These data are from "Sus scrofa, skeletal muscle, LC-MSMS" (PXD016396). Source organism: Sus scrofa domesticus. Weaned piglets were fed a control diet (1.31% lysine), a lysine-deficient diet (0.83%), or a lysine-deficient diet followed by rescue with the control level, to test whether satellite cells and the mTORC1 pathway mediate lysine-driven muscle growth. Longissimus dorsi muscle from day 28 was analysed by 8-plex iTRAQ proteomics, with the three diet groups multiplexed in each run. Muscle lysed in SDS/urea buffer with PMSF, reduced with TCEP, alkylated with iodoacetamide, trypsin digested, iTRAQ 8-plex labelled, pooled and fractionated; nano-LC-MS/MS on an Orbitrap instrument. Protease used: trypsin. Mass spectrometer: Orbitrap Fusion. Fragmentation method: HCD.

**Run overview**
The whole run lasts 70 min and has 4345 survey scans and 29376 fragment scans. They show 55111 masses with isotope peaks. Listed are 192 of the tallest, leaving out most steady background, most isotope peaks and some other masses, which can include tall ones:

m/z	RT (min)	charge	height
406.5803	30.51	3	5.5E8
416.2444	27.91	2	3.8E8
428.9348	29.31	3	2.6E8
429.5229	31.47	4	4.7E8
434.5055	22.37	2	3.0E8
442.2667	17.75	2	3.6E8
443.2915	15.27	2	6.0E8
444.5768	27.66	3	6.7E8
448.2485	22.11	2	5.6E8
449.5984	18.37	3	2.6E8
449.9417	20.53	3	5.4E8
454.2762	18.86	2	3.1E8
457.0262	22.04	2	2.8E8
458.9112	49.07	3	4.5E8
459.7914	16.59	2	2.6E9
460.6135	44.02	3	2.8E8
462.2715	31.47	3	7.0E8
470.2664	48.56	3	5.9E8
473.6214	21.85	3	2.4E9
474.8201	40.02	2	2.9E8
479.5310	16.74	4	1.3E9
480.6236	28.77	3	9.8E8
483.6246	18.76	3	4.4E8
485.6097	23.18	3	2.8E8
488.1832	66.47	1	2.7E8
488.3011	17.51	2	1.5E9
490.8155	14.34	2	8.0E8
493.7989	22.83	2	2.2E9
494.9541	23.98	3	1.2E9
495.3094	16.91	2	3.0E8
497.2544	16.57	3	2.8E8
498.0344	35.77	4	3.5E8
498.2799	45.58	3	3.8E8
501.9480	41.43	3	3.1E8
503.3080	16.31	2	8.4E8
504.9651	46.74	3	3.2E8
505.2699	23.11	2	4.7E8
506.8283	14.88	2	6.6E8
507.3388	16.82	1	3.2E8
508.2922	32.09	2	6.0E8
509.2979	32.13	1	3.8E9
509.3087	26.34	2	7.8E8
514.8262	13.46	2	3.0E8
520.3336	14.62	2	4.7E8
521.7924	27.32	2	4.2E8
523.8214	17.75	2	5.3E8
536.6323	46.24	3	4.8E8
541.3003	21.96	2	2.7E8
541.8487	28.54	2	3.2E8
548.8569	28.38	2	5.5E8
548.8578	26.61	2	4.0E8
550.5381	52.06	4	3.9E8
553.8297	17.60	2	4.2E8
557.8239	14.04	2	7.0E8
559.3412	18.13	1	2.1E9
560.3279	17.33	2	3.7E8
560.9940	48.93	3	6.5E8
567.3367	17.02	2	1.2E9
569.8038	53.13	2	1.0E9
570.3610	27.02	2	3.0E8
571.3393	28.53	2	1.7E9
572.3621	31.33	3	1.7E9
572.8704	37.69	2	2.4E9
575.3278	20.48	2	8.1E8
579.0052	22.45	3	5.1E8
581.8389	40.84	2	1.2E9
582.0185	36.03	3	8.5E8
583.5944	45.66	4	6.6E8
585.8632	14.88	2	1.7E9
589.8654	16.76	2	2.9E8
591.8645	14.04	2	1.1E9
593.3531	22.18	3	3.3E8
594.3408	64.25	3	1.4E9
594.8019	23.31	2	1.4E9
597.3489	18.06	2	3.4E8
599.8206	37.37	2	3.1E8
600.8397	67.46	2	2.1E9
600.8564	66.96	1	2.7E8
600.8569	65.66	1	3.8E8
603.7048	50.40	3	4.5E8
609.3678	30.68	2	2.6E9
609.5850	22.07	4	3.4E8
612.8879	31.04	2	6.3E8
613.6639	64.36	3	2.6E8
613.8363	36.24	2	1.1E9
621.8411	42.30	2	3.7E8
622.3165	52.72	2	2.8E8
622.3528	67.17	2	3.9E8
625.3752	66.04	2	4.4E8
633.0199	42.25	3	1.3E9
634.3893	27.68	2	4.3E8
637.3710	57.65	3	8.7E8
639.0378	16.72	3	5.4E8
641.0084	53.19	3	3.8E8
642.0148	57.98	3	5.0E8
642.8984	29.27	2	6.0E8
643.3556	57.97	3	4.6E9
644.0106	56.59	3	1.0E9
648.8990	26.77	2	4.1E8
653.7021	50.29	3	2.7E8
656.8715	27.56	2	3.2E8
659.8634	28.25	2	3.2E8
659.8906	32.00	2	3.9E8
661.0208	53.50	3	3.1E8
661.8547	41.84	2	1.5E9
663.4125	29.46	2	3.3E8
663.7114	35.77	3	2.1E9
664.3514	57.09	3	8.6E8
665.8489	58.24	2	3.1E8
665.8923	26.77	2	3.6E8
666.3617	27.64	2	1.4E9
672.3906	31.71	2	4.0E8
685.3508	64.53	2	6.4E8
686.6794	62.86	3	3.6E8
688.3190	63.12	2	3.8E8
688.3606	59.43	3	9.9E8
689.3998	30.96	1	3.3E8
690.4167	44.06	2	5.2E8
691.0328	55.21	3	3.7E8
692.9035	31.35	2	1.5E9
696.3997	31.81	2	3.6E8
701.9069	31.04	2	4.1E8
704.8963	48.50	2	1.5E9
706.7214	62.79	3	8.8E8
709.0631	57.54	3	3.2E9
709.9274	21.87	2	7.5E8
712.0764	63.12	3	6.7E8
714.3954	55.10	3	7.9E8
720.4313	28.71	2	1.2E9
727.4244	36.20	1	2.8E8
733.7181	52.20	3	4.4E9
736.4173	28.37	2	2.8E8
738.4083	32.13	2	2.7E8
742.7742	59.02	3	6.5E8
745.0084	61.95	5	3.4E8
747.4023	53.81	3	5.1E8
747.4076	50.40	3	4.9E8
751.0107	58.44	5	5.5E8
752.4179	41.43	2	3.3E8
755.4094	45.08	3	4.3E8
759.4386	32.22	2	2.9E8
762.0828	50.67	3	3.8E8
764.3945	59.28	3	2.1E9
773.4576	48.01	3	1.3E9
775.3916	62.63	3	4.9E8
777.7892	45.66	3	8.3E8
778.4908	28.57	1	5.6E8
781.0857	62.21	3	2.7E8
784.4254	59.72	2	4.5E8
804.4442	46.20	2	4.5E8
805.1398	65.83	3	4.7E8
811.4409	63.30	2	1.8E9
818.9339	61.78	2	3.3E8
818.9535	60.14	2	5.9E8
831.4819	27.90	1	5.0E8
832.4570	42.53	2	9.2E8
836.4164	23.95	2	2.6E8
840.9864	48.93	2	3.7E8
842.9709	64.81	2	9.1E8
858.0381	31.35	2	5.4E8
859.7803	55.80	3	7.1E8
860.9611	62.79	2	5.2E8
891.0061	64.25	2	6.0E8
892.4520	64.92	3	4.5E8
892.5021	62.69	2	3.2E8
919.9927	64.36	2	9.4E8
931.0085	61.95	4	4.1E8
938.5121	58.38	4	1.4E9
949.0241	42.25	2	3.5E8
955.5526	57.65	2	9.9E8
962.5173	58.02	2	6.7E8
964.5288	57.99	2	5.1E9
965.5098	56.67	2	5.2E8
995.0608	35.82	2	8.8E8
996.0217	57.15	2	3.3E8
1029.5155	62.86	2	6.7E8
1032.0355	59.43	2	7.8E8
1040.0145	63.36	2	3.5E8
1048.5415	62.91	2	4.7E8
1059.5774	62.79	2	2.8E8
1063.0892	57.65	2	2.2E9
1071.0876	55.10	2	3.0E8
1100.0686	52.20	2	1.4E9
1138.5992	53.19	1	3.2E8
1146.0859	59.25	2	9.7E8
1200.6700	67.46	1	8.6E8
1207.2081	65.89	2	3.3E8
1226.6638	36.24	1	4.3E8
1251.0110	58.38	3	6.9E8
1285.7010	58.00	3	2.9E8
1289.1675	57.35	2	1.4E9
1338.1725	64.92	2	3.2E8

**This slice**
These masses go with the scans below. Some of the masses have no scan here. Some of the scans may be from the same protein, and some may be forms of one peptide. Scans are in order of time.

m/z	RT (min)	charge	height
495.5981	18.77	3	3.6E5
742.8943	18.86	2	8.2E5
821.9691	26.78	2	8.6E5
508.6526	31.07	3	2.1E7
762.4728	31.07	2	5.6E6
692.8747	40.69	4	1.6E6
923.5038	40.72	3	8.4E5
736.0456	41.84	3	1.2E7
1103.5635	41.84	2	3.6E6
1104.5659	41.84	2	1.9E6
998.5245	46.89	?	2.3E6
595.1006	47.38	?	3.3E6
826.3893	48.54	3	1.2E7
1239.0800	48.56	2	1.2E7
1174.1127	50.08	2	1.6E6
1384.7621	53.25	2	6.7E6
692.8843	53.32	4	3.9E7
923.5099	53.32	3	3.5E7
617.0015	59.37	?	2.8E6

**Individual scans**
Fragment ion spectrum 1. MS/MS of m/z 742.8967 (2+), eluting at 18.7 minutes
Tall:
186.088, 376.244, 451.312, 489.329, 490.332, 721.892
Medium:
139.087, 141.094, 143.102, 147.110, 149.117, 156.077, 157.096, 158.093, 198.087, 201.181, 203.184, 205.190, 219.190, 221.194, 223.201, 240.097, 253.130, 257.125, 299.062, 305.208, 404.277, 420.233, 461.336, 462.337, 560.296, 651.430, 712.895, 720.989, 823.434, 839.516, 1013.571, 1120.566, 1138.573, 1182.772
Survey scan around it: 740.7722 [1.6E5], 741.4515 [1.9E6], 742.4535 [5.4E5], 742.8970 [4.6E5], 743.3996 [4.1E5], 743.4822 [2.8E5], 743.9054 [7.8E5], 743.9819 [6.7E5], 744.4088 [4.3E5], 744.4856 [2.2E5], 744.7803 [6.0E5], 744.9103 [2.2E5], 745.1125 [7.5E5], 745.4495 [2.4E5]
Fragment assignments:
  451.312 y1
  651.430 y3
  839.516 y5
  1013.571 y7
  186.088 b2
  257.125 b3
  240.097 b3-17
  158.093 a2
First choice: NAAGSASSSTSLK[iTRAQ8plex] (0.99)

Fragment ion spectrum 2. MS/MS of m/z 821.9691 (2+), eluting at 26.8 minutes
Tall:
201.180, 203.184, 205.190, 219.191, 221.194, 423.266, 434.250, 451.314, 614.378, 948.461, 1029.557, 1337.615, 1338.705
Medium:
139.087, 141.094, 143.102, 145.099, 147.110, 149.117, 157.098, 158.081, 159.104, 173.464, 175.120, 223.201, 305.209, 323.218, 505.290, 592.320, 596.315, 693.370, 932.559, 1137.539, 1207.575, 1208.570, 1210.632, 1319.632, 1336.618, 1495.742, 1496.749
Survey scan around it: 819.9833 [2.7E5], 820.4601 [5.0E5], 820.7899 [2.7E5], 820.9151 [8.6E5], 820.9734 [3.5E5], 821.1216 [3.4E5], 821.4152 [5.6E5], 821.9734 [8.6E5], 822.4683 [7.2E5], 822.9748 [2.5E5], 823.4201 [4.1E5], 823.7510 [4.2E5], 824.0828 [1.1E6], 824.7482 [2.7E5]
Fragment assignments:
  451.314 y1
  614.378 y2
  434.250 b1
  1029.557 b7
First choice: [iTRAQ8plex]-EIRPGGN[Deamidated]YK[iTRAQ8plex] (0.30)

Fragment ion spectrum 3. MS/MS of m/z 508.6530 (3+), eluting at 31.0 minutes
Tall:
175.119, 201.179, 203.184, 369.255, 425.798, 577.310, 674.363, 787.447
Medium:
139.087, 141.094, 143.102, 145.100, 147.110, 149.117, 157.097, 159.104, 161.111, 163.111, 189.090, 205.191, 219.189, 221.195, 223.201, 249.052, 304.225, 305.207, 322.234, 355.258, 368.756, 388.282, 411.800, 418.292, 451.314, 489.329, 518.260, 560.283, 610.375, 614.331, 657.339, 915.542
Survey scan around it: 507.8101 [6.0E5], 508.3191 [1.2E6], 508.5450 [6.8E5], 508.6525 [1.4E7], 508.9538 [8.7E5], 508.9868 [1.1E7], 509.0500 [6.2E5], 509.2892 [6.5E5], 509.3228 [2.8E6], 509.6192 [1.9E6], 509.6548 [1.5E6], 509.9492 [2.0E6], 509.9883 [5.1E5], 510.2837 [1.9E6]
Fragment assignments:
  175.119 y1
  577.310 y5
  674.363 y6
  787.447 y7
  425.798 b2^2+
  560.283 y5-17
  657.339 y6-17
First choice: [iTRAQ8plex]-K[iTRAQ8plex]LPPSFAR (0.99)

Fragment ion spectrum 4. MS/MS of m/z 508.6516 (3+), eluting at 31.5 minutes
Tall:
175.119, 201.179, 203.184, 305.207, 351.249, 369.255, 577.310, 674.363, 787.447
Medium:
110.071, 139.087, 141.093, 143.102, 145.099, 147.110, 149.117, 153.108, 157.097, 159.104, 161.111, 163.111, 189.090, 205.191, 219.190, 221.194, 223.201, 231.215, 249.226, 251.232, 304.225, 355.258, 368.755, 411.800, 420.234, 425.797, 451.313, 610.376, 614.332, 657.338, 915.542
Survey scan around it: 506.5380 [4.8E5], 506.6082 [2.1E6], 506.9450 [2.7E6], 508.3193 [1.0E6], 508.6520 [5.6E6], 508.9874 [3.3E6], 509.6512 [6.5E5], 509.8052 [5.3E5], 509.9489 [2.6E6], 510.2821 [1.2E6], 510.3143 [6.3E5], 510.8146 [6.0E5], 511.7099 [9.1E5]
The same precursor as scan 3 and at about the same time. The peaks in common include scan 3's y1, y5, y6 and y7.
Fragment assignments:
  175.119 y1
  577.310 y5
  674.363 y6
  787.447 y7
  657.338 y6-17
First choice: [iTRAQ8plex]-K[iTRAQ8plex]LPPSFAR (0.99)

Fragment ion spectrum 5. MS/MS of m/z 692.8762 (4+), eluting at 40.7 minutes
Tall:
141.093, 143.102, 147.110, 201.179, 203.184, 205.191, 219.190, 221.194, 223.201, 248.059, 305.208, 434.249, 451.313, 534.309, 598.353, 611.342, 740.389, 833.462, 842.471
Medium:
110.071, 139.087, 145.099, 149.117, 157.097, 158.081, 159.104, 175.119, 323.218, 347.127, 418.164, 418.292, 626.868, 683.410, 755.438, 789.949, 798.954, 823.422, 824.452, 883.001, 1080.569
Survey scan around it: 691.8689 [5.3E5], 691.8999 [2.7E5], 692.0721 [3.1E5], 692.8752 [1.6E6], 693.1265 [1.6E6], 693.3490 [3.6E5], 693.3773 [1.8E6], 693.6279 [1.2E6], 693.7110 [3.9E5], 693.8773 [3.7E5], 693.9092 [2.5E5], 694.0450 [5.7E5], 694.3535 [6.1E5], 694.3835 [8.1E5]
Fragment assignments:
  451.313 y1
  611.342 y2
  740.389 y3
  418.292 b1
  598.353 b5^2+
  626.868 b6^2+
  683.410 b7^2+
  755.438 b9^2+
  798.954 b10^2+
  842.471 b11^2+
  823.422 y4-64
  789.949 b10-18^2+
  833.462 b11-18^2+
  883.001 b12-18^2+
First choice: [iTRAQ8plex]-LK[iTRAQ8plex]ETN[Deamidated]GLSGSSVVM[Oxidation]EC[Carbamidomethyl]K[iTRAQ8plex] (0.95)

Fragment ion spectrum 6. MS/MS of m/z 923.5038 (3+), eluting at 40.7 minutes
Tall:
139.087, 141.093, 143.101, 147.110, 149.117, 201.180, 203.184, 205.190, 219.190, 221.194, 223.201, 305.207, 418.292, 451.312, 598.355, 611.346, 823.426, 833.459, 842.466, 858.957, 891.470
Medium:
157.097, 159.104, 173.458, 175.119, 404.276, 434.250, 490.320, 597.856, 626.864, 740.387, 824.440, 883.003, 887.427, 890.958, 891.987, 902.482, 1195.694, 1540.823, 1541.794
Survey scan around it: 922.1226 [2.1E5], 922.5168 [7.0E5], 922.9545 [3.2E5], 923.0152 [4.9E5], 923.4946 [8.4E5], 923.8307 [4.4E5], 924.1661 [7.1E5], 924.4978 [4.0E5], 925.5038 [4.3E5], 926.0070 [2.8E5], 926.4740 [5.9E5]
The same neutral mass as scan 5, in a different charge state and at about the same time. The peaks in common include that scan's b1, b5^2+, b6^2+, b11^2+, y1, y2 and y3.
Fragment assignments:
  451.312 y1
  611.346 y2
  740.387 y3
  887.427 y4
  418.292 b1
  490.320 b3^2+
  1195.694 b5
  598.355 b5^2+
  626.864 b6^2+
  842.466 b11^2+
  891.987 b12^2+
  823.426 y4-64
  833.459 b11-18^2+
  883.003 b12-18^2+
First choice: [iTRAQ8plex]-LK[iTRAQ8plex]ETN[Deamidated]GLSGSSVVM[Oxidation]EC[Carbamidomethyl]K[iTRAQ8plex] (0.98)

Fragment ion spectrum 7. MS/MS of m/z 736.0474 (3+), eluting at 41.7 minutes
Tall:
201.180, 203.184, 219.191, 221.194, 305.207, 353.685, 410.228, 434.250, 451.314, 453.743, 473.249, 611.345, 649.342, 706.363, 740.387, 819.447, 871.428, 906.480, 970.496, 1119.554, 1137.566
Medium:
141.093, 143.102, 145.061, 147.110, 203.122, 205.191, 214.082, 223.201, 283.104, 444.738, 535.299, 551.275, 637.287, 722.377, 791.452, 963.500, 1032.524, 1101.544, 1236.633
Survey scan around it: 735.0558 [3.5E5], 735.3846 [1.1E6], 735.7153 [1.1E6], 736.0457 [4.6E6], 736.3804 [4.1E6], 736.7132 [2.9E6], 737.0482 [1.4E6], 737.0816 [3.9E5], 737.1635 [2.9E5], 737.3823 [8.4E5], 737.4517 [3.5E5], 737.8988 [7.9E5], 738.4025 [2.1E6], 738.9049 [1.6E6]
Relative to scan 5, the neutral mass is about 562.36 Da lighter. The peaks in common include scan 5's y1, y2 and y3.
Fragment assignments:
  451.314 y1
  611.345 y2
  740.387 y3
  871.428 y4
  970.496 y5
  434.250 b1
  535.299 b2
  649.342 b3
  706.363 b4
  819.447 b5
  906.480 b6
  963.500 b7
  1137.566 b9
  1236.633 b10
  722.377 y3-18
  1032.524 b8-18
  1119.554 b9-18
  791.452 a5
  145.061 internal SG
First choice: [iTRAQ8plex]-ETNGLSGSSVVMEC[Carbamidomethyl]K[iTRAQ8plex] (0.99)

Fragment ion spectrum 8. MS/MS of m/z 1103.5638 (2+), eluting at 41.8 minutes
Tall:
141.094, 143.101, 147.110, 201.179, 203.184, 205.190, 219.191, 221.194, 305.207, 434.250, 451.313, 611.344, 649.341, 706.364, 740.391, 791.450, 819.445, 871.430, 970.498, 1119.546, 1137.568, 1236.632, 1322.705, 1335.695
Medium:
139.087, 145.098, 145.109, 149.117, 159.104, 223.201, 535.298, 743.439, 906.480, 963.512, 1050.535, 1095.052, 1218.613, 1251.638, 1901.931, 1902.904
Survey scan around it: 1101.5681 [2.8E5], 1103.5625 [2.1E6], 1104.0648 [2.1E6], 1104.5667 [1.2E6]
Same neutral mass as scan 7, at another charge and at about the same time. The peaks in common include that scan's b7, b9, b10, y1, y2, y3, y4 and y5.
Fragment assignments:
  451.313 y1
  611.344 y2
  740.391 y3
  871.430 y4
  970.498 y5
  434.250 b1
  535.298 b2
  649.341 b3
  706.364 b4
  819.445 b5
  906.480 b6
  963.512 b7
  1050.535 b8
  1137.568 b9
  1236.632 b10
  1335.695 b11
  1119.546 b9-18
  1218.613 b10-18
  791.450 a5
  1095.052 p-17^2+
First choice: [iTRAQ8plex]-ETNGLSGSSVVMEC[Carbamidomethyl]K[iTRAQ8plex] (0.99)

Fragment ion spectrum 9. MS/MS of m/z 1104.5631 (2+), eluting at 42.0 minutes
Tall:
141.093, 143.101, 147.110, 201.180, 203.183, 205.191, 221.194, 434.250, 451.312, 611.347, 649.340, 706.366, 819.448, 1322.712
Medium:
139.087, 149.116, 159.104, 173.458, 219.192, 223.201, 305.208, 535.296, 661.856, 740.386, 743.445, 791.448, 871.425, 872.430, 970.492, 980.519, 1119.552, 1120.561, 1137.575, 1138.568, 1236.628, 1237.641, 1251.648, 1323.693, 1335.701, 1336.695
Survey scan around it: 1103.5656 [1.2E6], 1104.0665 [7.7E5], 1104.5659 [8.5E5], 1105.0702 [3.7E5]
Fragment assignments:
  451.312 y1
  611.347 y2
  740.386 y3
  871.425 y4
  970.492 y5
  434.250 b1
  535.296 b2
  649.340 b3
  706.366 b4
  819.448 b5
  1137.575 b9
  1236.628 b10
  1335.701 b11
  1138.568 y7-18
  1119.552 b9-18
  1120.561 b9-17
  791.448 a5
  305.208 whole tag
  872.430 y4 M+1
  1237.641 b10 M+1
  1336.695 b11 M+1
First choice: [iTRAQ8plex]-ETNGLSGSSVVMEC[Carbamidomethyl]K[iTRAQ8plex] picked at isotope +2 (0.99)

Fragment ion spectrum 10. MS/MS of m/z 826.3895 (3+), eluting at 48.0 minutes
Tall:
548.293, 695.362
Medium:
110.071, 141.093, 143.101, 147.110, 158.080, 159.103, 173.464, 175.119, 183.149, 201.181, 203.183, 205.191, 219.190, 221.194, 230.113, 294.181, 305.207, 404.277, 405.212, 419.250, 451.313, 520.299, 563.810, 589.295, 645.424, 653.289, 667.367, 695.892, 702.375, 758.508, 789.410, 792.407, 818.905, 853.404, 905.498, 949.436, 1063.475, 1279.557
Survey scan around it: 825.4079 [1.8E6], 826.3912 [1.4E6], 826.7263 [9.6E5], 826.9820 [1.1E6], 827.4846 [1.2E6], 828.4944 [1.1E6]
Fragment assignments:
  175.119 y1
  405.212 y3
  653.289 y5
  853.404 y7
  419.250 b1
  548.293 b2
  695.362 b3
  792.407 b4
  905.498 b5
  589.295 y5-64
  702.375 y6-64
  789.410 y7-64
  949.436 y8-64
  1063.475 y9-64
  1279.557 y11-64
  520.299 a2
  667.367 a3
  230.113 internal TQ
First choice: [iTRAQ8plex]-NEFPLTQSENC[Carbamidomethyl]SITM[Oxidation]TER (0.99)

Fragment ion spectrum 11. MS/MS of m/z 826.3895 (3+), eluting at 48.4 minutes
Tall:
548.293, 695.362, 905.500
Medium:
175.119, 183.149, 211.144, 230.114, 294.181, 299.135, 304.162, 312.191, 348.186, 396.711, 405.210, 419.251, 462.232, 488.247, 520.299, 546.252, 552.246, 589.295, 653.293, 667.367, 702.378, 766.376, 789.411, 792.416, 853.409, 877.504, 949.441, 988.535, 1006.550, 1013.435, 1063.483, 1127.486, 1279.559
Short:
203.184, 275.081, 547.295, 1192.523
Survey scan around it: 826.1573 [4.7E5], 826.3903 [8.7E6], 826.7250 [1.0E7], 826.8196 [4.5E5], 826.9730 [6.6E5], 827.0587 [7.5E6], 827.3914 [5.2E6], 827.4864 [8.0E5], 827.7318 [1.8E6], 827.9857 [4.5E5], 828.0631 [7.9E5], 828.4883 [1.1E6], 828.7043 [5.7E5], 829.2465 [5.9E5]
The same precursor as scan 10 and at about the same time. The peaks in common include scan 10's b2, b3, b4, b5, y1, y3, y5 and y7.
Fragment assignments:
  175.119 y1
  304.162 y2
  405.210 y3
  552.246 y4
  653.293 y5
  766.376 y6
  853.409 y7
  1013.435 y8
  1127.486 y9
  419.251 b1
  548.293 b2
  695.362 b3
  792.416 b4
  905.500 b5
  1006.550 b6
  488.247 y4-64
  589.295 y5-64
  702.378 y6-64
  789.411 y7-64
  949.441 y8-64
  1063.483 y9-64
  1192.523 y10-64
  1279.559 y11-64
  988.535 b6-18
  520.299 a2
  667.367 a3
  877.504 a5
  183.149 internal PL-28
  211.144 internal PL
  230.114 internal TQ
  275.081 internal NC[Carbamidomethyl]
  294.181 internal PLT-18
  312.191 internal PLT
First choice: [iTRAQ8plex]-NEFPLTQSENC[Carbamidomethyl]SITM[Oxidation]TER (0.99)

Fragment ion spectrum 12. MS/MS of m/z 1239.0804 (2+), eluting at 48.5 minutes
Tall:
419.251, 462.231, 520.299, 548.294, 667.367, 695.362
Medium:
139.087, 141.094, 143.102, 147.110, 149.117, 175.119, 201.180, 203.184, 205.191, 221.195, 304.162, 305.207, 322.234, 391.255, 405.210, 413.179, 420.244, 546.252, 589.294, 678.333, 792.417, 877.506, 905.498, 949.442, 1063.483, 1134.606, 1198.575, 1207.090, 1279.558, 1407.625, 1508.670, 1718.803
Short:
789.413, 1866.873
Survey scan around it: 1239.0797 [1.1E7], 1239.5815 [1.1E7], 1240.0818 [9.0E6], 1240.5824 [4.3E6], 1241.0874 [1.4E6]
The same neutral mass as scan 10, at another charge. Recurring here: scan 10's b1, b2, b3, b4, b5, y1 and y3.
Fragment assignments:
  175.119 y1
  304.162 y2
  405.210 y3
  419.251 b1
  548.294 b2
  695.362 b3
  792.417 b4
  905.498 b5
  1134.606 b7
  589.294 y5-64
  789.413 y7-64
  949.442 y8-64
  1063.483 y9-64
  1279.558 y11-64
  1508.670 y13-64
  1718.803 y15-64
  678.333 b3-17
  391.255 a1
  520.299 a2
  667.367 a3
  877.506 a5
First choice: [iTRAQ8plex]-NEFPLTQSENC[Carbamidomethyl]SITM[Oxidation]TER (0.99)

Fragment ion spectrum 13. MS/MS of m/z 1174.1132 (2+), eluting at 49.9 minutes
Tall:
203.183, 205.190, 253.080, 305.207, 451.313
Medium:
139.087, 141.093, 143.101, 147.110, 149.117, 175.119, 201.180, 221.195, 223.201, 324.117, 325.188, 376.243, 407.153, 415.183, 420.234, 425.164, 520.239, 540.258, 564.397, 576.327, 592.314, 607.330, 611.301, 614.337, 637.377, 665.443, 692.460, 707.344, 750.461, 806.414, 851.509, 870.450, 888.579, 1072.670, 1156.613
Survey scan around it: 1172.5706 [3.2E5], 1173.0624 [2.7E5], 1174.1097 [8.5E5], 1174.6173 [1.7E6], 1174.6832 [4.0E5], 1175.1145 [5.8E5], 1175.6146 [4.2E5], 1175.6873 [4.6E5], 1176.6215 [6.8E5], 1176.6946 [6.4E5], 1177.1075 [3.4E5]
Fragment assignments:
  451.313 y1
  564.397 y2
  665.443 y3
  376.243 b1
  592.314 b3
  707.344 b4
  806.414 b5
  305.207 whole tag
First choice: [iTRAQ8plex]-ATN[Deamidated]DVGSDTC[Carbamidomethyl]VGSITLK[iTRAQ8plex] (0.85)

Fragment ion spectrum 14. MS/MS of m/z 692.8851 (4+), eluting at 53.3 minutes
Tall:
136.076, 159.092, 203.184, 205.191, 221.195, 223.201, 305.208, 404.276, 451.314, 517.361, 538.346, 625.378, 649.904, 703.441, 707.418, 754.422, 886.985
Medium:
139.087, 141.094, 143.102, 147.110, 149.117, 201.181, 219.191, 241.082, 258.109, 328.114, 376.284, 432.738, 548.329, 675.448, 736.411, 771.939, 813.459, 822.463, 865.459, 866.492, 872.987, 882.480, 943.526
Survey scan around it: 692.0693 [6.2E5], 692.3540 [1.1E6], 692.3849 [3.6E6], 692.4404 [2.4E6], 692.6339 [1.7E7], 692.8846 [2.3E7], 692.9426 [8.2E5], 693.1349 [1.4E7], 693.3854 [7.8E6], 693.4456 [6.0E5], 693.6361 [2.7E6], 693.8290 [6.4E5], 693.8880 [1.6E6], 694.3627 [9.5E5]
Fragment assignments:
  451.314 y1
  538.346 y2
  625.378 y3
  754.422 y4
  882.480 y5
  404.276 b1
  517.361 b2
  703.441 b3
  649.904 b5^2+
  707.418 b6^2+
  771.939 b7^2+
  822.463 b8^2+
  886.985 b9^2+
  943.526 b10^2+
  736.411 y4-18
  865.459 y5-17
  432.738 y5-18^2+
  813.459 b8-18^2+
  376.284 a1
  675.448 a3
  258.109 internal QE
  548.329 internal K[iTRAQ8plex]D
  136.076 Imm-Y
  159.092 Imm-W
First choice: [iTRAQ8plex]-VLWYK[iTRAQ8plex]DETEIQESSK[iTRAQ8plex] picked at isotope +1 (0.99)

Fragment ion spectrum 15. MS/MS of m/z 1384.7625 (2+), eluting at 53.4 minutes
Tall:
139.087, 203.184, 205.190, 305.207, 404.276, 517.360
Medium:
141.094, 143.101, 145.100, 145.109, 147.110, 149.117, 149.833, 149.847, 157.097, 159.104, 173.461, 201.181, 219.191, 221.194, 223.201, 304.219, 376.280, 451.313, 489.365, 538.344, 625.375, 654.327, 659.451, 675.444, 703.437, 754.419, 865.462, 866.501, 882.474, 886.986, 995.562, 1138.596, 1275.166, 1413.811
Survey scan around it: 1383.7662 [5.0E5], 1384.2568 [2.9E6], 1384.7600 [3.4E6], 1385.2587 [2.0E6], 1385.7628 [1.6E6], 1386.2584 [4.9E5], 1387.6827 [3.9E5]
Fragment assignments:
  451.313 y1
  538.344 y2
  625.375 y3
  754.419 y4
  882.474 y5
  995.562 y6
  404.276 b1
  517.360 b2
  703.437 b3
  866.501 b4
  1413.811 b6
  886.986 b9^2+
  376.280 a1
  489.365 a2
  675.444 a3
  305.207 whole tag
First choice: [iTRAQ8plex]-VLWYK[iTRAQ8plex]DETEIQESSK[iTRAQ8plex] picked at isotope +1 (0.99)

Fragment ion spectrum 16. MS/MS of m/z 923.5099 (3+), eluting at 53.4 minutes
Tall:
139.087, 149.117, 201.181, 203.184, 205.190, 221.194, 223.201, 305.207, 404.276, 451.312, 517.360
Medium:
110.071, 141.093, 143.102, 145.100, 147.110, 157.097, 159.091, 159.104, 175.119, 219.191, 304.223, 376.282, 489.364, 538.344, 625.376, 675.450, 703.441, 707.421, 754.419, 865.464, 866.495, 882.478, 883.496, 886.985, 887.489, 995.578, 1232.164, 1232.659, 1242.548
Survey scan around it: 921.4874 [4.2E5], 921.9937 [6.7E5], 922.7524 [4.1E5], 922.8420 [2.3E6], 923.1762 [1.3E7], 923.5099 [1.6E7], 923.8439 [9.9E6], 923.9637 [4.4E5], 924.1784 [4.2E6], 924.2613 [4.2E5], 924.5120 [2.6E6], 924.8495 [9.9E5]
Fragment assignments:
  451.312 y1
  538.344 y2
  625.376 y3
  754.419 y4
  882.478 y5
  995.578 y6
  404.276 b1
  517.360 b2
  703.441 b3
  866.495 b4
  707.421 b6^2+
  886.985 b9^2+
  865.464 y5-17
  376.282 a1
  489.364 a2
  675.450 a3
  159.091 Imm-W
  887.489 b9^2+ M+1
First choice: [iTRAQ8plex]-VLWYK[iTRAQ8plex]DETEIQESSK[iTRAQ8plex] picked at isotope +1 (0.99)

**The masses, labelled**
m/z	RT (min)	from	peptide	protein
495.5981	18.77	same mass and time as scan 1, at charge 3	NAAGSASSSTSLK[iTRAQ8plex]	Titin (A0A480SN35)
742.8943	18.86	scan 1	NAAGSASSSTSLK[iTRAQ8plex]	Titin (A0A480SN35)
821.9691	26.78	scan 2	[iTRAQ8plex]-EIRPGGN[Deamidated]YK[iTRAQ8plex] (only a guess)	Titin (A0A480SN35), if the peptide is right
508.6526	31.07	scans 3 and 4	[iTRAQ8plex]-K[iTRAQ8plex]LPPSFAR	Titin (A0A480SN35)
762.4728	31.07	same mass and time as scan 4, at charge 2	[iTRAQ8plex]-K[iTRAQ8plex]LPPSFAR	Titin (A0A480SN35)
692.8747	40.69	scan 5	[iTRAQ8plex]-LK[iTRAQ8plex]ETN[Deamidated]GLSGSSVVM[Oxidation]EC[Carbamidomethyl]K[iTRAQ8plex]	Titin (A0A480SN35)
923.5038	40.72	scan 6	[iTRAQ8plex]-LK[iTRAQ8plex]ETN[Deamidated]GLSGSSVVM[Oxidation]EC[Carbamidomethyl]K[iTRAQ8plex]	Titin (A0A480SN35)
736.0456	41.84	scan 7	[iTRAQ8plex]-ETNGLSGSSVVMEC[Carbamidomethyl]K[iTRAQ8plex]	Titin (A0A480SN35)
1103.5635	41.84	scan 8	[iTRAQ8plex]-ETNGLSGSSVVMEC[Carbamidomethyl]K[iTRAQ8plex]	Titin (A0A480SN35)
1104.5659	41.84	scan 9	[iTRAQ8plex]-ETNGLSGSSVVMEC[Carbamidomethyl]K[iTRAQ8plex] picked at isotope +2	Titin (A0A480SN35)
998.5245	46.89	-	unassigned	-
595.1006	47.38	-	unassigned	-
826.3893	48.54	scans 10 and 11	[iTRAQ8plex]-NEFPLTQSENC[Carbamidomethyl]SITM[Oxidation]TER	Titin (A0A480SN35)
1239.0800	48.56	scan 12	[iTRAQ8plex]-NEFPLTQSENC[Carbamidomethyl]SITM[Oxidation]TER	Titin (A0A480SN35)
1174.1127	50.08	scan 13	[iTRAQ8plex]-ATN[Deamidated]DVGSDTC[Carbamidomethyl]VGSITLK[iTRAQ8plex]	Titin (A0A480SN35)
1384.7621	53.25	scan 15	[iTRAQ8plex]-VLWYK[iTRAQ8plex]DETEIQESSK[iTRAQ8plex] picked at isotope +1	Titin (A0A480SN35)
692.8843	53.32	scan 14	[iTRAQ8plex]-VLWYK[iTRAQ8plex]DETEIQESSK[iTRAQ8plex] picked at isotope +1	Titin (A0A480SN35)
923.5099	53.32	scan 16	[iTRAQ8plex]-VLWYK[iTRAQ8plex]DETEIQESSK[iTRAQ8plex] picked at isotope +1	Titin (A0A480SN35)
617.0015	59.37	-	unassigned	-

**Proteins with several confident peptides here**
- Scans 1, 3, 4, 5, 6, 7, 8, 9, 10, 11, 12, 13, 14, 15 and 16: 7 peptides of Titin (A0A480SN35). These scans cover residues 2430-2447, 2580-2587, 2804-2818, 2849-2861, 2940-2956 and 3155-3171 of its 28113 residues. Scan 2 may belong here too.